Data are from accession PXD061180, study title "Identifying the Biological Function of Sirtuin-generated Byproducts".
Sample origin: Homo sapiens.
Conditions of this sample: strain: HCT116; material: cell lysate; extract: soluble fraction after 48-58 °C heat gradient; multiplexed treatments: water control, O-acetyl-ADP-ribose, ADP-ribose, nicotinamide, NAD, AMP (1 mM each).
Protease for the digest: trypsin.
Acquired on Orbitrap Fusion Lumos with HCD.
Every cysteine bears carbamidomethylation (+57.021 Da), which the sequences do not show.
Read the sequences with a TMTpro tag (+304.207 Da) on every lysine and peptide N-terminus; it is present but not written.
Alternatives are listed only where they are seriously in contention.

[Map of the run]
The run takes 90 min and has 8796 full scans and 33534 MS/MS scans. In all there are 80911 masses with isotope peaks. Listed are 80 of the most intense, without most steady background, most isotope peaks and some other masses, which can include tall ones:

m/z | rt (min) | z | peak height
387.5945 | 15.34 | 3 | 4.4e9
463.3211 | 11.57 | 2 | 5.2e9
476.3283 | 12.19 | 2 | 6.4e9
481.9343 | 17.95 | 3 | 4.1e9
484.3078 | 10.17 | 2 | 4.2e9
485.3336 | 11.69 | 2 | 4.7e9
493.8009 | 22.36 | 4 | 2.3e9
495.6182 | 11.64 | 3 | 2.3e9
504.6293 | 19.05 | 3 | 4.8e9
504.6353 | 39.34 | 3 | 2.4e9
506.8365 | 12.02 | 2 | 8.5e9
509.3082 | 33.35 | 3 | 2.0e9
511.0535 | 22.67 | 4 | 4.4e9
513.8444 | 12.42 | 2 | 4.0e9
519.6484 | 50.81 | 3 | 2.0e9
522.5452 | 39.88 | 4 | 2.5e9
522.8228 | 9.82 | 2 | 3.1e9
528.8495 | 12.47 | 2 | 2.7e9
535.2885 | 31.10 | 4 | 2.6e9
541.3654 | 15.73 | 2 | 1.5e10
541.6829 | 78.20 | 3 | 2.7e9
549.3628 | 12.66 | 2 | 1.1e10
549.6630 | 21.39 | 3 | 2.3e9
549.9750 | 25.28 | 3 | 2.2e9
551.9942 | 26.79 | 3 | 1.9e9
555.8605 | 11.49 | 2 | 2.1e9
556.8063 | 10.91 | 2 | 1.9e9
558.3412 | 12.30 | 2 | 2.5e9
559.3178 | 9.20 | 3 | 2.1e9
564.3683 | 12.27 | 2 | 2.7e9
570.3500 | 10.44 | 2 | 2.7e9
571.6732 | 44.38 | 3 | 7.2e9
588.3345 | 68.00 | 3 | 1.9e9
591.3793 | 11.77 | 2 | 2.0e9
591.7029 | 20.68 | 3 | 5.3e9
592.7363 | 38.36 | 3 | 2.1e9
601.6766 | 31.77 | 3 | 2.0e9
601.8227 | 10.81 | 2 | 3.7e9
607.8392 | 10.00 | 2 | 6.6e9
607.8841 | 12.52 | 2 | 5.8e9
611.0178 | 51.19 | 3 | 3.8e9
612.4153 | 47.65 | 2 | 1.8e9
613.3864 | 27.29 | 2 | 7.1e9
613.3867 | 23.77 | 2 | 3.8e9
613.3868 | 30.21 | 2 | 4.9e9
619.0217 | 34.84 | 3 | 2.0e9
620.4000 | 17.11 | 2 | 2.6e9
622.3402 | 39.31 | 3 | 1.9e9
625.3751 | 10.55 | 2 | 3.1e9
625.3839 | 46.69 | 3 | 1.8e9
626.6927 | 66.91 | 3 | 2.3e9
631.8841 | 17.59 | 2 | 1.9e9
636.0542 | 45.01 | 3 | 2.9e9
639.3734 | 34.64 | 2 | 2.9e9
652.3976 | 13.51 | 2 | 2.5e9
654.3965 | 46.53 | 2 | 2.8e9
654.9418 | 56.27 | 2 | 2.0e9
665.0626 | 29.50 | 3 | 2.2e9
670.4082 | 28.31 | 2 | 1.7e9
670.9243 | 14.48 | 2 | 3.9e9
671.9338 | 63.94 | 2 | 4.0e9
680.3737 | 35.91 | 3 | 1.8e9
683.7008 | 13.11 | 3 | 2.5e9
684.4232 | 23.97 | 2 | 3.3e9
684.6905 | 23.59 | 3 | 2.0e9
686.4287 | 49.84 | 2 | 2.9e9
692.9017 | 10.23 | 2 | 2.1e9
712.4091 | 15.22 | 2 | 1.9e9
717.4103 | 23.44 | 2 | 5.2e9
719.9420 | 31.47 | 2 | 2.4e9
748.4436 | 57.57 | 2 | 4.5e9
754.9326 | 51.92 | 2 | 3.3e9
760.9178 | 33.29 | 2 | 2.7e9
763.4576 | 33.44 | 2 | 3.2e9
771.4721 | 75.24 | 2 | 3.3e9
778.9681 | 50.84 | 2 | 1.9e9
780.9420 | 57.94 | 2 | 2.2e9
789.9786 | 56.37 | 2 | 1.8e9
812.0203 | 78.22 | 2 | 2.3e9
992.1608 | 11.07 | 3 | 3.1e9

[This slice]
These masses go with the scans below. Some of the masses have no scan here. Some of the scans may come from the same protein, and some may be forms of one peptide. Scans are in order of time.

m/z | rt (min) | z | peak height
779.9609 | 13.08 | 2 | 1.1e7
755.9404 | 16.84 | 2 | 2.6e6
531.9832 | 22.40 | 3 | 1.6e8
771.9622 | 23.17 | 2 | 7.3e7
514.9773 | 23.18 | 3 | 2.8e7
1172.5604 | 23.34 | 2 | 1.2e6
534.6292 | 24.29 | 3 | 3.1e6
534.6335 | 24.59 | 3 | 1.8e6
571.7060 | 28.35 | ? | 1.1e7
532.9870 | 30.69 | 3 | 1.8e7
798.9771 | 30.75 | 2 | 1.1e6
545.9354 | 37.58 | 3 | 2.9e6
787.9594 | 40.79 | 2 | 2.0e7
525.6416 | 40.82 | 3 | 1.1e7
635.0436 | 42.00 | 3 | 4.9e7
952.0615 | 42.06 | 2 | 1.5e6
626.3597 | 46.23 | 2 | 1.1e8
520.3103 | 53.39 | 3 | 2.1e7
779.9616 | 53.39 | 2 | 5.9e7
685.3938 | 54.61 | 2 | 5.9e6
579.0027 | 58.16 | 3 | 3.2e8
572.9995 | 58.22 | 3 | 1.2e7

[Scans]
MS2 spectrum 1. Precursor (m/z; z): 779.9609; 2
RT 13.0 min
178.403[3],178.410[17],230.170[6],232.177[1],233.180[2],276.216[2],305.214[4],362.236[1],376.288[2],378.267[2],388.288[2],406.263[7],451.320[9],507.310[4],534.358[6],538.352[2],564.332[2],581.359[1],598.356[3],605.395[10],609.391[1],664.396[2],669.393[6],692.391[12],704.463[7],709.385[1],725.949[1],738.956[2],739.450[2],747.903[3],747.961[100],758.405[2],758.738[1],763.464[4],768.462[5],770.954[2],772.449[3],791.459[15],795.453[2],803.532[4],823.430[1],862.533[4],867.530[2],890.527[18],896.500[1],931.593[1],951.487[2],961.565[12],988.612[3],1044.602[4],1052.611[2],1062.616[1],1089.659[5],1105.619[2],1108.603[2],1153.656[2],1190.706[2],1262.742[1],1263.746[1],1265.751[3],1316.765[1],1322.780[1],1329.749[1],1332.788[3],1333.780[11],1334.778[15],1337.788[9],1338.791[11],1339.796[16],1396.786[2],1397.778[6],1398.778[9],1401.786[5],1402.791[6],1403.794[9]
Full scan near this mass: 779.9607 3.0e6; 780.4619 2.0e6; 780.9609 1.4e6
Peptide: TTGQVVAM(ox)K (99%)
Source protein: Cyclin-dependent kinase 1 (CDK1, P06493)
Peak labels: cleaved tag = 305.214; a1 = 378.267; b1 = 406.263; y1 = 451.320; b2 = 507.310; y2-CH4SO = 534.358; b3 = 564.332; y2 = 598.356; y3-CH4SO = 605.395; a4 = 664.396; y3 = 669.393; b4 = 692.391; y4-CH4SO = 704.463; parent-CH4SO++ = 747.961; a5 = 763.464; y4 = 768.462; parent-H2O++ = 770.954; b5 = 791.459; y5-CH4SO = 803.532; a6 = 862.533; y5 = 867.530; b6 = 890.527; y6-CH4SO = 931.593; b7 = 961.565; y7-CH4SO = 988.612; b8-CH4SO = 1044.602; y7 = 1052.611; y8-CH4SO = 1089.659; b8 = 1108.603; y8 = 1153.656

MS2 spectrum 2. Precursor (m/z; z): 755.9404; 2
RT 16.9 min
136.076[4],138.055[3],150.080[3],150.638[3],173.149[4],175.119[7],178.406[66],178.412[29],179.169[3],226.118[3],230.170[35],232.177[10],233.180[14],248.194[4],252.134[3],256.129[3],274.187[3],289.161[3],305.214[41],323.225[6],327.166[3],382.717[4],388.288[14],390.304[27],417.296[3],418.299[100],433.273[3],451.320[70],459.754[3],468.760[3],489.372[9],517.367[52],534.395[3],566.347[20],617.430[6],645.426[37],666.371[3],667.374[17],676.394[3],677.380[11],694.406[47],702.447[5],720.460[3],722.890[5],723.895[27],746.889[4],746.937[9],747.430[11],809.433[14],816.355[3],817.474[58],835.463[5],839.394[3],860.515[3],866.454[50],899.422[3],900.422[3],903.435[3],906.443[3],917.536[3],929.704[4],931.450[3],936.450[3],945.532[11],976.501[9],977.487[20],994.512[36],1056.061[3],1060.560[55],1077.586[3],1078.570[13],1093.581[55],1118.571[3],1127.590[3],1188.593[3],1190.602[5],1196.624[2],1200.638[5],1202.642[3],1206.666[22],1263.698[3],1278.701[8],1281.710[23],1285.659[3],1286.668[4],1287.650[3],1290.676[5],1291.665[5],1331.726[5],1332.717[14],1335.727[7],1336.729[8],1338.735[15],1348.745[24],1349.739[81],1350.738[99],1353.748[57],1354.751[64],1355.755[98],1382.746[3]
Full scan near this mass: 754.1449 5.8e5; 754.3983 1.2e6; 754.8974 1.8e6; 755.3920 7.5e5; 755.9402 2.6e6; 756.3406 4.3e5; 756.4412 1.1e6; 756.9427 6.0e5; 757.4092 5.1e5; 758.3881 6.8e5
Peptide: LVQGDQDK (99%)
Source protein: Calcium-binding and coiled-coil domain-containing protein 2 (CALCOCO2, Q13137)
Peak labels: cleaved tag = 305.214; a1 = 390.304; b1 = 418.299; y1 = 451.320; a2 = 489.372; b2 = 517.367; y2 = 566.347; a3 = 617.430; b3 = 645.426; y3-H2O = 676.394; y3-NH3 = 677.380; y3 = 694.406; b4 = 702.447; parent-H2O++ = 746.937; parent-NH3++ = 747.430; y4 = 809.433; b5 = 817.474; y5 = 866.454; a6 = 917.536; b6 = 945.532; y6-H2O = 976.501; y6-NH3 = 977.487; y6 = 994.512; b7 = 1060.560; y7 = 1093.581

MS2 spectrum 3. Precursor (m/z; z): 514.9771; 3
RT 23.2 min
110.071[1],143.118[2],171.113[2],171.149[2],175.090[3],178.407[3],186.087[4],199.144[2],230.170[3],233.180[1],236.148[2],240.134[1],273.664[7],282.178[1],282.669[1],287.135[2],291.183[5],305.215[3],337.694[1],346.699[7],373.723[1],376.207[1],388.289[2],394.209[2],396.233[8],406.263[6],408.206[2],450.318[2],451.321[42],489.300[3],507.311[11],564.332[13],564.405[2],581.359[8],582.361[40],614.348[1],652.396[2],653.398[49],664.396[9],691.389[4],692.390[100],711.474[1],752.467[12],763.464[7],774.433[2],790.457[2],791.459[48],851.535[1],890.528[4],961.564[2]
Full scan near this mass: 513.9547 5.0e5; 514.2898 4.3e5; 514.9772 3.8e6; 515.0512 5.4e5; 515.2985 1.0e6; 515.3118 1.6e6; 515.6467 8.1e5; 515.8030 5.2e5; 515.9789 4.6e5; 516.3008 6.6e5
Compared with scan 1, the neutral mass is about 16.00 Da lighter. Shared peaks include that scan's b1, b2, b3, b4, b5, b6, b7 and y1. Shifted by that mass: that scan's y2 to 582.361, y3 to 653.398, y4 to 752.467, y5 to 851.535.
Peptide: TTGQVVAMK (99%)
Source protein: Cyclin-dependent kinase 1 (CDK1, P06493)
Peak labels: int VA-CO = 143.118; int VA = 171.113; int VV-CO = 171.149; int GQ = 186.087; int VV = 199.144; int TGQ = 287.135; cleaved tag = 305.215; b1 = 406.263; y1 = 451.321; b2-H2O = 489.300; b2 = 507.311; b3 = 564.332; y2 = 582.361; y3 = 653.398; a4 = 664.396; b4 = 692.390; y4 = 752.467; a5 = 763.464; b5-NH3 = 774.433; b5 = 791.459; y5 = 851.535; b6 = 890.528; b7 = 961.564

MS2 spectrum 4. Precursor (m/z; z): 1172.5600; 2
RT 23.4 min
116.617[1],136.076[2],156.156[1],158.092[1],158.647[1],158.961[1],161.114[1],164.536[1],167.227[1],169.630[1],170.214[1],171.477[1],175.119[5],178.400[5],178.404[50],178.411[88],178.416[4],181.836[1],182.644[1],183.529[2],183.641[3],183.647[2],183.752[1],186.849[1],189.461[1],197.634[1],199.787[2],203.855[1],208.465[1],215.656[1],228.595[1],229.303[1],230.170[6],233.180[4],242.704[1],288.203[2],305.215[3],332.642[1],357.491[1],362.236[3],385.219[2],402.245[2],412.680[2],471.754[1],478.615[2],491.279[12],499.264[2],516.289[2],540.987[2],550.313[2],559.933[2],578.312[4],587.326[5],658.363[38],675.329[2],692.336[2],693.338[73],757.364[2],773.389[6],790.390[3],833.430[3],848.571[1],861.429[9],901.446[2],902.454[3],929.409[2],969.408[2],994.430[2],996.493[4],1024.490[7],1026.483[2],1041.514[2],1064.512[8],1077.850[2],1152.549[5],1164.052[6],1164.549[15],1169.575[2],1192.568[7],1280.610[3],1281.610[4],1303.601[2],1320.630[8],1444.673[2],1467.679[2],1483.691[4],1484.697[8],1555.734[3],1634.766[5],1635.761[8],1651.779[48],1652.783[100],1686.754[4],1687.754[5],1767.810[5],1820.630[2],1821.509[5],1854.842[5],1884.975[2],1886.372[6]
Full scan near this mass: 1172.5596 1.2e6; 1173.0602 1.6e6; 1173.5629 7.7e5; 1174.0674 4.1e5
Peptide: GESDPAYQQYQDAANNLR (99%)
Source protein: Protein disulfide-isomerase A4 (PDIA4, P13667)
Peak labels: immonium Y = 136.076; y1-NH3 = 158.092; y1 = 175.119; y2 = 288.203; cleaved tag = 305.215; b1 = 362.236; y3-NH3 = 385.219; y3 = 402.245; b2 = 491.279; y4-NH3 = 499.264; y4 = 516.289; a3 = 550.313; b3 = 578.312; y5 = 587.326; y6 = 658.363; b4-H2O = 675.329; b4 = 693.338; y7 = 773.389; b5 = 790.390; a6 = 833.430; b6 = 861.429; y8 = 901.446; a7 = 996.493; b7 = 1024.490; y9 = 1064.512; b8 = 1152.549; parent-NH3++ = 1164.052; parent-NH3++ M+1 = 1164.549; y10 = 1192.568; b9 = 1280.610; y11-NH3 = 1303.601; y11 = 1320.630; y12 = 1483.691; y14-NH3 = 1634.766; y14-NH3 M+1 = 1635.761; y14 = 1651.779; b12 = 1686.754; b12 M+1 = 1687.754

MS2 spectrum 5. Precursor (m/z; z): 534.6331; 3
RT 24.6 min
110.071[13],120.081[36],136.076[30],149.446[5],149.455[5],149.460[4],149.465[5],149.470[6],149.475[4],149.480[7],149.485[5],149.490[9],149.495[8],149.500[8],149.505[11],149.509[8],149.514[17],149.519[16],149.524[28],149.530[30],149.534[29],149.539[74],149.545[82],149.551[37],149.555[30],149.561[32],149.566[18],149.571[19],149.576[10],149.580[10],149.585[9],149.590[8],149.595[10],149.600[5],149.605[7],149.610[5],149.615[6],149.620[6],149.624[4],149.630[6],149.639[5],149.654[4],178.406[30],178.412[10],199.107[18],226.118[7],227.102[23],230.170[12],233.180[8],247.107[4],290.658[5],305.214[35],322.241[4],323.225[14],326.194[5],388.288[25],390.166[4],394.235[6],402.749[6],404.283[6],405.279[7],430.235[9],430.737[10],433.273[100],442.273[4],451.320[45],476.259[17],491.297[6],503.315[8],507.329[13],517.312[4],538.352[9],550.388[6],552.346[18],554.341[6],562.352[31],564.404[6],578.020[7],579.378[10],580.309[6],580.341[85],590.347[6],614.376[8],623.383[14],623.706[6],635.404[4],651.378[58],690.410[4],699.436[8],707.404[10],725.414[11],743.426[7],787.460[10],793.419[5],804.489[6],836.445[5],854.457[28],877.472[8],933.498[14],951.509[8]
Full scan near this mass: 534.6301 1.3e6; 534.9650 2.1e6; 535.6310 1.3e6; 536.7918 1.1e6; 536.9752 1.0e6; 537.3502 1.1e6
Peptide: QFAPEYE(-h2o)K (80%) / QFAPE(-h2o)YEK (10%)
These differ only in where the modification sits.
Source protein: Protein disulfide-isomerase A4 (PDIA4, P13667)
Peak labels (best match): immonium F = 120.081; immonium Y = 136.076; cleaved tag = 305.214; int PEY = 390.166; a1 = 405.279; b1 = 433.273; y1 = 451.320; y5++ = 476.259; a2 = 552.346; y2 = 562.352; b2 = 580.341; a3 = 623.383; b3 = 651.378; y3-H2O = 707.404; y3 = 725.414; y4-H2O = 836.445; y4 = 854.457; b5 = 877.472; y5-H2O = 933.498; y5 = 951.509

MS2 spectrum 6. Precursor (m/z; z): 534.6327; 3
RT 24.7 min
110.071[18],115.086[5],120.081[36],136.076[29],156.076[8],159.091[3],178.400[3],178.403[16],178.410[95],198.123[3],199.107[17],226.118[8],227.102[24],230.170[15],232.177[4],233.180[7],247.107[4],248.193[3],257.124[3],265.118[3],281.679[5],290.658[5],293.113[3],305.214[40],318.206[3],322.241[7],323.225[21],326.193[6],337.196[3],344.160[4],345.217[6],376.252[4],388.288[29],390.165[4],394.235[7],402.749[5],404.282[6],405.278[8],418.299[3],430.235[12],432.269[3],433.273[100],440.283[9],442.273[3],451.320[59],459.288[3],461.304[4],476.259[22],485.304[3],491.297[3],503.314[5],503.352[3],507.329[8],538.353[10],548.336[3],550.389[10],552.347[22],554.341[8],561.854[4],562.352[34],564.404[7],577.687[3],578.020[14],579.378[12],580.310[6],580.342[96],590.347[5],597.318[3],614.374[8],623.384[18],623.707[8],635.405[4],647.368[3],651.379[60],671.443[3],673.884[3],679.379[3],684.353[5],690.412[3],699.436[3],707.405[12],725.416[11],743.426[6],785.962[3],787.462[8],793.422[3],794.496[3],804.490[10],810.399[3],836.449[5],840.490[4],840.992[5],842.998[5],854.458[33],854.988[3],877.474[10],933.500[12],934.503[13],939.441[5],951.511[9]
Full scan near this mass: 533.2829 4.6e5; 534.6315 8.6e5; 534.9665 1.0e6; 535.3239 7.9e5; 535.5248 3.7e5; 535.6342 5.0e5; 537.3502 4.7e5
Peptide: QFAPEYE(-h2o)K (85%)
Source protein: Protein disulfide-isomerase A4 (PDIA4, P13667)
Peak labels: immonium F = 120.081; immonium Y = 136.076; int PE-CO = 199.107; int PE = 227.102; int EY-CO = 265.118; y2++ = 281.679; int EY = 293.113; cleaved tag = 305.214; int PEY = 390.165; a1 = 405.278; b1 = 433.273; y1 = 451.320; y5++ = 476.259; a2 = 552.347; y2 = 562.352; b2 = 580.342; a3 = 623.384; b3 = 651.379; y3-H2O = 707.405; y3 = 725.416; y4-H2O = 836.449; y4 = 854.458; b5 = 877.474; y5-H2O = 933.500; y5-H2O M+1 = 934.503; y5 = 951.511

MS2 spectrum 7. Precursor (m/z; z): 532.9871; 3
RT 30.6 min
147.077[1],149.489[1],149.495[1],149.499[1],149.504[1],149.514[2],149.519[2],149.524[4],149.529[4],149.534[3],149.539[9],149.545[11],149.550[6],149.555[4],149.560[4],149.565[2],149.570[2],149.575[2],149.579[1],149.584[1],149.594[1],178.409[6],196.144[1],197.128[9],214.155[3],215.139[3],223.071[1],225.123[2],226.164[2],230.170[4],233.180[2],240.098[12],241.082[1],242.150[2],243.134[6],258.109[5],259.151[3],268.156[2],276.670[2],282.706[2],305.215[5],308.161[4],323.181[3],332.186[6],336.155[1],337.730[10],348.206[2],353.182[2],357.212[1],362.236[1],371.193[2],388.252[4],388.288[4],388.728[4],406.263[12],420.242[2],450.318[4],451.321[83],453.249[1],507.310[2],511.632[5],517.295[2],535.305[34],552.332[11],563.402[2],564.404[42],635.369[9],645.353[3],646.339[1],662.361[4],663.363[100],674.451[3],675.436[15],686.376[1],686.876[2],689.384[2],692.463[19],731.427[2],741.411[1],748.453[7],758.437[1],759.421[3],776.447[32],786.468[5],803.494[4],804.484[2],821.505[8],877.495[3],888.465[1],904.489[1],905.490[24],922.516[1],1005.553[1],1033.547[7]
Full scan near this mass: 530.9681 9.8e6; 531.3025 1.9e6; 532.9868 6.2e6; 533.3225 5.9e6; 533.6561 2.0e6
Peptide: TEQLEQLK (99%)
Source protein: Calcium-binding and coiled-coil domain-containing protein 2 (CALCOCO2, Q13137)
Peak labels: int QL-CO = 214.155; int LE-CO = 215.139; int LE-H2O = 225.123; y1++ = 226.164; int EQ-H2O = 240.098; int QL = 242.150; int LE = 243.134; int EQ = 258.109; y2++ = 282.706; cleaved tag = 305.215; int EQL-H2O = 353.182; int EQL = 371.193; b1 = 406.263; y1 = 451.321; a2 = 507.310; b2-H2O = 517.295; b2 = 535.305; y2 = 564.404; a3 = 635.369; b3-H2O = 645.353; b3-NH3 = 646.339; b3 = 663.363; y3-H2O = 674.451; y3-NH3 = 675.436; y3 = 692.463; a4 = 748.453; b4-H2O = 758.437; b4-NH3 = 759.421; b4 = 776.447; y4-H2O = 803.494; y4-NH3 = 804.484; y4 = 821.505; a5 = 877.495; b5-NH3 = 888.465; b5 = 905.490; a6 = 1005.553; b6 = 1033.547

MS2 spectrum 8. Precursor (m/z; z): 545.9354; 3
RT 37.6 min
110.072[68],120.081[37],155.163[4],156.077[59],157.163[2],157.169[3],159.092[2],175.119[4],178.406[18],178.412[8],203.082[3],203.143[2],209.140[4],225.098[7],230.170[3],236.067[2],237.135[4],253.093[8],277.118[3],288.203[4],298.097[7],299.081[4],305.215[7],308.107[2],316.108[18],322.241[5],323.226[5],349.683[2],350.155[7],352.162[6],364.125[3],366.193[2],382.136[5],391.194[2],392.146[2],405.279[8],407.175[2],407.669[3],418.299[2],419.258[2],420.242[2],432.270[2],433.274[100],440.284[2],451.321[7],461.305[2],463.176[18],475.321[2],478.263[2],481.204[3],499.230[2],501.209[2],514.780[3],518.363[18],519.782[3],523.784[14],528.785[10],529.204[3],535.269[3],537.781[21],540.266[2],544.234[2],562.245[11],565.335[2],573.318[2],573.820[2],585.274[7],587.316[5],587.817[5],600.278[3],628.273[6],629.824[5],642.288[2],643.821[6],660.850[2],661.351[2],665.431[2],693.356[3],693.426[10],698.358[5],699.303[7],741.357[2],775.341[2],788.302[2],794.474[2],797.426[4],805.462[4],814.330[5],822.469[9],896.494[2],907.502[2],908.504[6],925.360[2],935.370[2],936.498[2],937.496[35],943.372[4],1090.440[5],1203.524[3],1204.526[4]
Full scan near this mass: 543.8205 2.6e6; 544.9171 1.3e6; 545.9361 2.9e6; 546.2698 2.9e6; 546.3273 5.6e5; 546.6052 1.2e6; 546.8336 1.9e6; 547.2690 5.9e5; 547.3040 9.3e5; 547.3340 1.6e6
Peptide: QIFEDHVFCH (99%)
Source protein: Calcium-binding and coiled-coil domain-containing protein 2 (CALCOCO2, Q13137)
Peak labels: immonium H = 110.072; immonium F = 120.081; y1 = 156.077; int HV-CO = 209.140; int DH-CO = 225.098; int HV = 237.135; int DH = 253.093; int FE = 277.118; y2-H2O = 298.097; cleaved tag = 305.215; int FC = 308.107; y2 = 316.108; y5++ = 350.155; int DHV = 352.162; int EDH-H2O = 364.125; int EDH = 382.136; int FED = 392.146; a1 = 405.279; int VFC = 407.175; y6++ = 407.669; b1 = 433.274; y3 = 463.176; int EDHV = 481.204; int DHVF = 499.230; a2 = 518.363; int FEDH = 529.204; b6++ = 537.781; y4-H2O = 544.234; y4 = 562.245; b7++ = 587.316; b7++ M+1 = 587.817; b8++ = 660.850; b8++ M+1 = 661.351; a3 = 665.431; b3 = 693.426; y5 = 699.303; a4 = 794.474; y6 = 814.330; b4 = 822.469; y7-H2O = 925.360; b5 = 937.496; y7 = 943.372; y8 = 1090.440; y9 = 1203.524; y9 M+1 = 1204.526

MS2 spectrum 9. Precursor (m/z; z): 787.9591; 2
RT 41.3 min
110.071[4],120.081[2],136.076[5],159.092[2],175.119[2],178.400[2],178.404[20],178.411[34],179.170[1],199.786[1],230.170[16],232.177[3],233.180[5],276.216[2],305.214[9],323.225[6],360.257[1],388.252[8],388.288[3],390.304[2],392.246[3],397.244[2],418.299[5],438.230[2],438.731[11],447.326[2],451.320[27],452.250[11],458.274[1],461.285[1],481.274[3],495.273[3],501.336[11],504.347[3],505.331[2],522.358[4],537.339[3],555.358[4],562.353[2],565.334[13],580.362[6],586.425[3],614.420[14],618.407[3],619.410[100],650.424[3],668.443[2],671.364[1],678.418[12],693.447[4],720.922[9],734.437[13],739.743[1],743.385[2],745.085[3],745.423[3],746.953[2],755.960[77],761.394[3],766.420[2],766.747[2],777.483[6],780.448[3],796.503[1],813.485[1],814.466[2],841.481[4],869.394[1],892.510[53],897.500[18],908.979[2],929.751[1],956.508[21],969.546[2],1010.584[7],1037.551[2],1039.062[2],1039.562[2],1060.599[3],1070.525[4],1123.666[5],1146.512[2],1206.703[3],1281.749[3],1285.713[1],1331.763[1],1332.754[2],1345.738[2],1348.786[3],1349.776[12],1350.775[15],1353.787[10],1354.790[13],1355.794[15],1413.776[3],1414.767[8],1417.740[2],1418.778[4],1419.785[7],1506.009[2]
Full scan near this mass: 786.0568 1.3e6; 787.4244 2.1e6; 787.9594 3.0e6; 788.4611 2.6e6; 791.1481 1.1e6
Peptide: M(ox)LIYDPAK (99%)
Source protein: Cyclin-dependent kinase 1 (CDK1, P06493)
Peak labels: immonium Y = 136.076; cleaved tag = 305.214; y1 = 451.320; b1 = 452.250; b2-CH4SO = 501.336; y2-H2O = 504.347; y2-NH3 = 505.331; y2 = 522.358; a2 = 537.339; b2 = 565.334; b3-CH4SO = 614.420; y3 = 619.410; a3 = 650.424; b3 = 678.418; y4 = 734.437; parent-CH4SO++ = 755.960; b4-CH4SO = 777.483; a4 = 813.485; b4 = 841.481; b5-CH4SO = 892.510; y5 = 897.500; b5 = 956.508; y6 = 1010.584; b7-CH4SO = 1060.599; y7 = 1123.666

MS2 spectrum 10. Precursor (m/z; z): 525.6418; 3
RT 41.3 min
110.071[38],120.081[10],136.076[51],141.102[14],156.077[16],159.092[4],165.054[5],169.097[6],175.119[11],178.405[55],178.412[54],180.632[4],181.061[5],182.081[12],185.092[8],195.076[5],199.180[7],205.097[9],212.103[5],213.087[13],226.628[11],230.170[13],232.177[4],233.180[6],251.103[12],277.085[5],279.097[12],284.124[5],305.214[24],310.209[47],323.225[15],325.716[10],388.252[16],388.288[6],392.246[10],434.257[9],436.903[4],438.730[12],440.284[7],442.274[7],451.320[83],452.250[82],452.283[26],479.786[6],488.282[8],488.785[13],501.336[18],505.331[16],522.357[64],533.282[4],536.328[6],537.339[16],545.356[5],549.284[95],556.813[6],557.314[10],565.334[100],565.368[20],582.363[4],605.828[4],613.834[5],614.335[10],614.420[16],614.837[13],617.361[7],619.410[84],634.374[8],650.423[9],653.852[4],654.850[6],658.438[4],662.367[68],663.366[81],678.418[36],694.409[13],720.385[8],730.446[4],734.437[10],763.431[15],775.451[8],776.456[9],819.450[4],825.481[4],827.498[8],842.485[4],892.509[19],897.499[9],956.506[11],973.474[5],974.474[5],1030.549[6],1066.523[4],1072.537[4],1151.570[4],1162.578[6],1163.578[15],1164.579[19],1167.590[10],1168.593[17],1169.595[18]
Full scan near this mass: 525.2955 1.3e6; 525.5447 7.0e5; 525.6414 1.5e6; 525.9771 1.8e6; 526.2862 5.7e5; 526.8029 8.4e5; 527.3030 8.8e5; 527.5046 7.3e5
The same neutral mass as scan 9, in a different charge state and at about the same time. Recurring here: scan 9's b2, b3, b5, y1, y2, y3, y4 and y5.
Peptide: M(ox)LIYDPAK (99%)
Source protein: Cyclin-dependent kinase 1 (CDK1, P06493)
Peak labels: immonium Y = 136.076; int DPA = 284.124; cleaved tag = 305.214; y3++ = 310.209; y1 = 451.320; b1 = 452.250; b2-CH4SO = 501.336; y2-NH3 = 505.331; y2 = 522.357; a2 = 537.339; b2 = 565.334; b3-CH4SO = 614.420; y3 = 619.410; a3 = 650.423; b3 = 678.418; y4 = 734.437; b5-CH4SO = 892.509; y5 = 897.499; b5 = 956.506

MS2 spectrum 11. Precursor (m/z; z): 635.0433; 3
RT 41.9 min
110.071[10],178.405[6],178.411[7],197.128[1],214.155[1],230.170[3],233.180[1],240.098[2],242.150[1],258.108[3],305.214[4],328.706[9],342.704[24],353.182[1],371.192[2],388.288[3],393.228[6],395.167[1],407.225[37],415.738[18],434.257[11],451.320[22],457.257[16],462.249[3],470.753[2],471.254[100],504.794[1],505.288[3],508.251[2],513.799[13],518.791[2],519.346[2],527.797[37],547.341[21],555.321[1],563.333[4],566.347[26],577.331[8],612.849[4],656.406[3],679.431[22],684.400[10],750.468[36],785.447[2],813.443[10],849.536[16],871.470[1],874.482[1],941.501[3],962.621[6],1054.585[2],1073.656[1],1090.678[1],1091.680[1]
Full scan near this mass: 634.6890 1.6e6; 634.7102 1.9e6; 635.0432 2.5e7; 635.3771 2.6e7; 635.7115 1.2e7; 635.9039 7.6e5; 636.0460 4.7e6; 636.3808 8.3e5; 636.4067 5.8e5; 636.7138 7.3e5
Peptide: ELHEQLVALDK (99%)
Source protein: Carnitine O-palmitoyltransferase 2, mitochondrial (CPT2, P23786)
Peak labels: immonium H = 110.071; int QL-CO = 214.155; int EQ-H2O = 240.098; int QL = 242.150; int EQ = 258.108; cleaved tag = 305.214; b3++ = 342.704; int EQL-H2O = 353.182; int EQL = 371.192; int HEQ = 395.167; b4++ = 407.225; b1 = 434.257; y1 = 451.320; b5-H2O++ = 462.249; b5++ = 471.254; int LHEQ = 508.251; b6-H2O++ = 518.791; a2 = 519.346; b6++ = 527.797; b2 = 547.341; y2 = 566.347; b7++ = 577.331; b8++ = 612.849; a3 = 656.406; y3 = 679.431; b3 = 684.400; y4 = 750.468; a4 = 785.447; b4 = 813.443; y5 = 849.536; b5 = 941.501; y6 = 962.621; b6 = 1054.585; y7-NH3 = 1073.656; y7 = 1090.678; y7 M+1 = 1091.680

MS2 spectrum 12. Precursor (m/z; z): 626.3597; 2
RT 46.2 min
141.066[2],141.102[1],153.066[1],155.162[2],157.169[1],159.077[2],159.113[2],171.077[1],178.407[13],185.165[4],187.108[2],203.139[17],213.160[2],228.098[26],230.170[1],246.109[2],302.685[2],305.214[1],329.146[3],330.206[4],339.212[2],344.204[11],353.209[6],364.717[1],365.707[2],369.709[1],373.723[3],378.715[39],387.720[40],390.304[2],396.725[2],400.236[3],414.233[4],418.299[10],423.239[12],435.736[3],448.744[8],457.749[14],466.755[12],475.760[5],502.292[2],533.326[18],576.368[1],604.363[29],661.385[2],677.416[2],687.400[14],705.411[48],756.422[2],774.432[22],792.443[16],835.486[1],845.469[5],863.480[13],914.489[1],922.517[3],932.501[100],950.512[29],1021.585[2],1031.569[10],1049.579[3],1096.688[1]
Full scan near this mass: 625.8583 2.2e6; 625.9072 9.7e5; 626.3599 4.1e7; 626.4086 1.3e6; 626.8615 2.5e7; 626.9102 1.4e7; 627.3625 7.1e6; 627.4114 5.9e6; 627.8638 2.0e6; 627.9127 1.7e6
Peptide: IDATSASVLA (99%)
Source protein: Protein disulfide-isomerase A4 (PDIA4, P13667)
Peak labels: int SA-H2O = 141.066; int SA = 159.077; int SV-CO = 159.113; int VL-CO = 185.165; int SV = 187.108; y2 = 203.139; int VL = 213.160; int SAS-H2O = 228.098; int SAS = 246.109; cleaved tag = 305.214; a1 = 390.304; b1 = 418.299; b2 = 533.326; a3 = 576.368; b3 = 604.363; a4 = 677.416; b4-H2O = 687.400; b4 = 705.411; b5-H2O = 774.432; b5 = 792.443; a6 = 835.486; b6-H2O = 845.469; b6 = 863.480; a7 = 922.517; b7-H2O = 932.501; b7 = 950.512; a8 = 1021.585; b8-H2O = 1031.569; b8 = 1049.579

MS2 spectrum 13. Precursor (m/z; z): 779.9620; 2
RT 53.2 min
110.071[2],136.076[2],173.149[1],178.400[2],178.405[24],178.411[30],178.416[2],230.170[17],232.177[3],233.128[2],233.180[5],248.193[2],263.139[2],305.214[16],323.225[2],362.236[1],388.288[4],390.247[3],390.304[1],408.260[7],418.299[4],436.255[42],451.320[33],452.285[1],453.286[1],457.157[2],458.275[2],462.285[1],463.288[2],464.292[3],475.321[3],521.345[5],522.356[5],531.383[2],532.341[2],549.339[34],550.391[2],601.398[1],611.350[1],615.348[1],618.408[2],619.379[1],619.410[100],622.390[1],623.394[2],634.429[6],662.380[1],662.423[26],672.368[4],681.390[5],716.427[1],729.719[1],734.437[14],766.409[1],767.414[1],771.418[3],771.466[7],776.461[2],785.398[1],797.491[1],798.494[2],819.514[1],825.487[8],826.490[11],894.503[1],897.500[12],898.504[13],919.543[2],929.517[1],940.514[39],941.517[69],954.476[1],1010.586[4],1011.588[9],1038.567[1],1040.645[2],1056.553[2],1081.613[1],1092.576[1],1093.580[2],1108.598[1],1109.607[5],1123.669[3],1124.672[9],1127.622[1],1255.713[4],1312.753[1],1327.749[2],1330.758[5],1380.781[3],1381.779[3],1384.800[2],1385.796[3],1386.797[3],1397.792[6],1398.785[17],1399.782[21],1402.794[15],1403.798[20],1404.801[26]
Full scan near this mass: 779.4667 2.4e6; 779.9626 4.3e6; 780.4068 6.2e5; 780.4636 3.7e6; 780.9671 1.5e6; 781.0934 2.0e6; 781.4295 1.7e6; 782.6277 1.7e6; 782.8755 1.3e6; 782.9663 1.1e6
Compared with scan 10, this peptide measures about 15.99 Da lighter. Recurring here: that scan's y1, y2, y3, y4 and y5. Shifted by that mass: scan 10's b1 to 436.255, b2 to 549.339, b3 to 662.423, b5 to 940.514.
Peptide: MLIYDPAK (99%)
Source protein: Cyclin-dependent kinase 1 (CDK1, P06493)
Peak labels: immonium Y = 136.076; cleaved tag = 305.214; a1 = 408.260; b1 = 436.255; y1 = 451.320; a2 = 521.345; y2 = 522.356; b2 = 549.339; y3-H2O = 601.398; y3 = 619.410; a3 = 634.429; b3 = 662.423; y4-H2O = 716.427; y4 = 734.437; a4 = 797.491; b4 = 825.487; y5 = 897.500; y5 M+1 = 898.504; b5 = 940.514; y6 = 1010.586; b7 = 1108.598; y7 = 1123.669

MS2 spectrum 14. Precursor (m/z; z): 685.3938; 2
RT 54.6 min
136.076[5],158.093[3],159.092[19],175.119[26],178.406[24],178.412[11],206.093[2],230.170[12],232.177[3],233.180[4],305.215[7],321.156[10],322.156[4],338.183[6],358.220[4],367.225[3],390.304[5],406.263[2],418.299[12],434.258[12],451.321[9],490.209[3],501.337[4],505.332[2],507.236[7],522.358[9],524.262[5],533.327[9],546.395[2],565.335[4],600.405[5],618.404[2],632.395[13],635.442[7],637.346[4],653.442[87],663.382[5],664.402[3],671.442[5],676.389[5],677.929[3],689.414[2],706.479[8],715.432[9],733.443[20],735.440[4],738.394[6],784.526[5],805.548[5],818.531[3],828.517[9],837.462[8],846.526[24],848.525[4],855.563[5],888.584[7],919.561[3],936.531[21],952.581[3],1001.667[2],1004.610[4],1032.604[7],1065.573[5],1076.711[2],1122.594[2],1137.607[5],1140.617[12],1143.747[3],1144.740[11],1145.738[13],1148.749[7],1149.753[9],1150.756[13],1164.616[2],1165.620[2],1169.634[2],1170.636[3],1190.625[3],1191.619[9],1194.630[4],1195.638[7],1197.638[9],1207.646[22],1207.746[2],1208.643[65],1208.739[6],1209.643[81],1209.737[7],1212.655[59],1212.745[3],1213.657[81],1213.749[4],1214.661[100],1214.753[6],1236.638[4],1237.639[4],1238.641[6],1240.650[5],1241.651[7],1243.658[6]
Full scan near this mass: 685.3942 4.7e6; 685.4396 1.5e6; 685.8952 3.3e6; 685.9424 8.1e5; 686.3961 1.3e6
Peptide: EVVTLWYR (99%)
Source protein: Cyclin-dependent kinase 1 (CDK1, P06493) (or a close relative)
Peak labels: immonium Y = 136.076; y1-NH3 = 158.093; immonium W = 159.092; y1 = 175.119; cleaved tag = 305.215; y2-NH3 = 321.156; y2 = 338.183; a1 = 406.263; b1 = 434.258; a2 = 505.332; y3-NH3 = 507.236; y3 = 524.262; b2 = 533.327; b3 = 632.395; y4 = 637.346; parent-H2O++ = 676.389; b4-H2O = 715.432; b4 = 733.443; y5 = 738.394; a5 = 818.531; b5-H2O = 828.517; y6 = 837.462; b5 = 846.526; y7 = 936.531; a6 = 1004.610; b6 = 1032.604

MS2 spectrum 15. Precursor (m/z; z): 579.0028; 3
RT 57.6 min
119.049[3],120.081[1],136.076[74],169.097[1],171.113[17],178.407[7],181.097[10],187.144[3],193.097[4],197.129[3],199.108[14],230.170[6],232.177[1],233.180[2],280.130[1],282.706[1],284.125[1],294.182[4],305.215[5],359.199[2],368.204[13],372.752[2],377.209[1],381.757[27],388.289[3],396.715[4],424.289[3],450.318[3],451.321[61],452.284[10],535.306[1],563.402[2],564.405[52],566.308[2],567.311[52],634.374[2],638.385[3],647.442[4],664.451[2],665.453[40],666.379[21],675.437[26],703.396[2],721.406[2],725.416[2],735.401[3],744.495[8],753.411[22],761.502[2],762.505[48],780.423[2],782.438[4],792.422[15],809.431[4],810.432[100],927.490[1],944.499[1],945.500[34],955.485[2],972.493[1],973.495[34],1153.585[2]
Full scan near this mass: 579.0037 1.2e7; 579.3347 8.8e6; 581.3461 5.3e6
Peptide: FDVSGYPTIK (50%) / FDVSGYPTLK (50%)
These differ only by I and L, which have the same mass.
Source protein: Protein disulfide-isomerase A4 (PDIA4, P13667)
Peak labels (best match): immonium F = 120.081; immonium Y = 136.076; int PT-CO = 171.113; int PT-H2O = 181.097; int PT = 199.108; y2++ = 282.706; cleaved tag = 305.215; y4-H2O++ = 372.752; y4++ = 381.757; a1 = 424.289; y1 = 451.321; b1 = 452.284; y2 = 564.405; b2 = 567.311; a3 = 638.385; y3-H2O = 647.442; y3 = 665.453; b3 = 666.379; a4 = 725.416; b4-H2O = 735.401; y4-H2O = 744.495; b4 = 753.411; y4 = 762.505; a5 = 782.438; b5-H2O = 792.422; b5 = 810.432; a6 = 945.500; b6-H2O = 955.485; b6 = 973.495; b8-H2O = 1153.585

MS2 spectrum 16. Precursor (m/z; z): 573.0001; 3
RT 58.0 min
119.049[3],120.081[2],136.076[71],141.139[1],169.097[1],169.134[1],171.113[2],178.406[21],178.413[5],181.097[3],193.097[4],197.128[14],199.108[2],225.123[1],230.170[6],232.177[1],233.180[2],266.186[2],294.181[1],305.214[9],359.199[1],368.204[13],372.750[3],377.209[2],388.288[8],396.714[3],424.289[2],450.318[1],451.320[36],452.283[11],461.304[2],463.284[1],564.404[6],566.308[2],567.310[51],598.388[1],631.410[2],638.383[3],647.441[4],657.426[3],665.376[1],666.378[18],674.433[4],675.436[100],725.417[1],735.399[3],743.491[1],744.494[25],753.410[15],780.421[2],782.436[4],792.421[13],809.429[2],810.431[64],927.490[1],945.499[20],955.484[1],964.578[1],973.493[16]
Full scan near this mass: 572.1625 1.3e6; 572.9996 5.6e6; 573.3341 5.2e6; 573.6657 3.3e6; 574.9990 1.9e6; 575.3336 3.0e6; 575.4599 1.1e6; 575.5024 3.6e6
Peptide: FDVSGYPT(-h2o)IK (45%) / FDVSGYPT(-h2o)LK (45%)
These differ only by I and L, which have the same mass.
Source protein: Protein disulfide-isomerase A4 (PDIA4, P13667)
Peak labels (best match): immonium F = 120.081; immonium Y = 136.076; int T(-h2o)I-CO = 169.134; int PT(-h2o) = 181.097; int T(-h2o)I = 197.128; int PT(-h2o)I = 294.181; cleaved tag = 305.214; y4++ = 372.750; a1 = 424.289; y1 = 451.320; b1 = 452.283; y2 = 564.404; b2 = 567.310; a3 = 638.383; y3 = 647.441; b3 = 666.378; a4 = 725.417; b4-H2O = 735.399; y4 = 744.494; b4 = 753.410; a5 = 782.436; b5-H2O = 792.421; b5 = 810.431; a6 = 945.499; b6-H2O = 955.484; y6 = 964.578; b6 = 973.493

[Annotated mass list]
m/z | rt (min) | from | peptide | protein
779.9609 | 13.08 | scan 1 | TTGQVVAM(ox)K | CDK1
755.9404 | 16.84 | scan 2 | LVQGDQDK | CALCOCO2
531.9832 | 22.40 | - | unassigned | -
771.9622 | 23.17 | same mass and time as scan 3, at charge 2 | TTGQVVAMK | CDK1
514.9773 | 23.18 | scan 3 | TTGQVVAMK | CDK1
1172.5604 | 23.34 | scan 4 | GESDPAYQQYQDAANNLR | PDIA4
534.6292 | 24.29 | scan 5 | QFAPEYE(-h2o)K (site uncertain) | PDIA4
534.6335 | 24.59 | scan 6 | QFAPEYE(-h2o)K | PDIA4
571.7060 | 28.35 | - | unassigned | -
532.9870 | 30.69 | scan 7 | TEQLEQLK | CALCOCO2
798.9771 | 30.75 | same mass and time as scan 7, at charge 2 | TEQLEQLK | CALCOCO2
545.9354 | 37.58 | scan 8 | QIFEDHVFCH | CALCOCO2
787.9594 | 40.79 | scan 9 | M(ox)LIYDPAK | CDK1
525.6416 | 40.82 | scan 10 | M(ox)LIYDPAK | CDK1
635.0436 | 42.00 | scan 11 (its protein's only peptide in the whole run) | ELHEQLVALDK | CPT2 (rests on one peptide)
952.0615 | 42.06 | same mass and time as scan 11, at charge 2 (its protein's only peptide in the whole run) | ELHEQLVALDK | CPT2 (rests on one peptide)
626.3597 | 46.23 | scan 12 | IDATSASVLA | PDIA4
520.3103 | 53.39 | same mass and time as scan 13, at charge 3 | MLIYDPAK | CDK1
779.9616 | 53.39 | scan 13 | MLIYDPAK | CDK1
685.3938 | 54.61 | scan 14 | EVVTLWYR | CDK1 (or a close relative)
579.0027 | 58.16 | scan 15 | FDVSGYPTIK (I or L uncertain) | PDIA4
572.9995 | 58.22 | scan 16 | FDVSGYPT(-h2o)IK (I or L uncertain) | PDIA4

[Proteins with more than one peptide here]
- Scans 1, 3, 9, 10, 13 and 14: 3 peptides of Cyclin-dependent kinase 1 (CDK1, P06493). These scans cover residues 25-33, 163-170 and 267-274 of its 297 residues. 1 of the peptides could also come from a close relative.
- Scans 2, 7 and 8: 3 peptides of Calcium-binding and coiled-coil domain-containing protein 2 (CALCOCO2, Q13137). These scans cover residues 247-262 and 435-444 of its 446 residues.
- Scans 4, 5, 6, 12, 15 and 16: 4 peptides of Protein disulfide-isomerase A4 (PDIA4, P13667). These scans cover residues 96-103, 120-129, 132-141 and 314-331 of its 645 residues.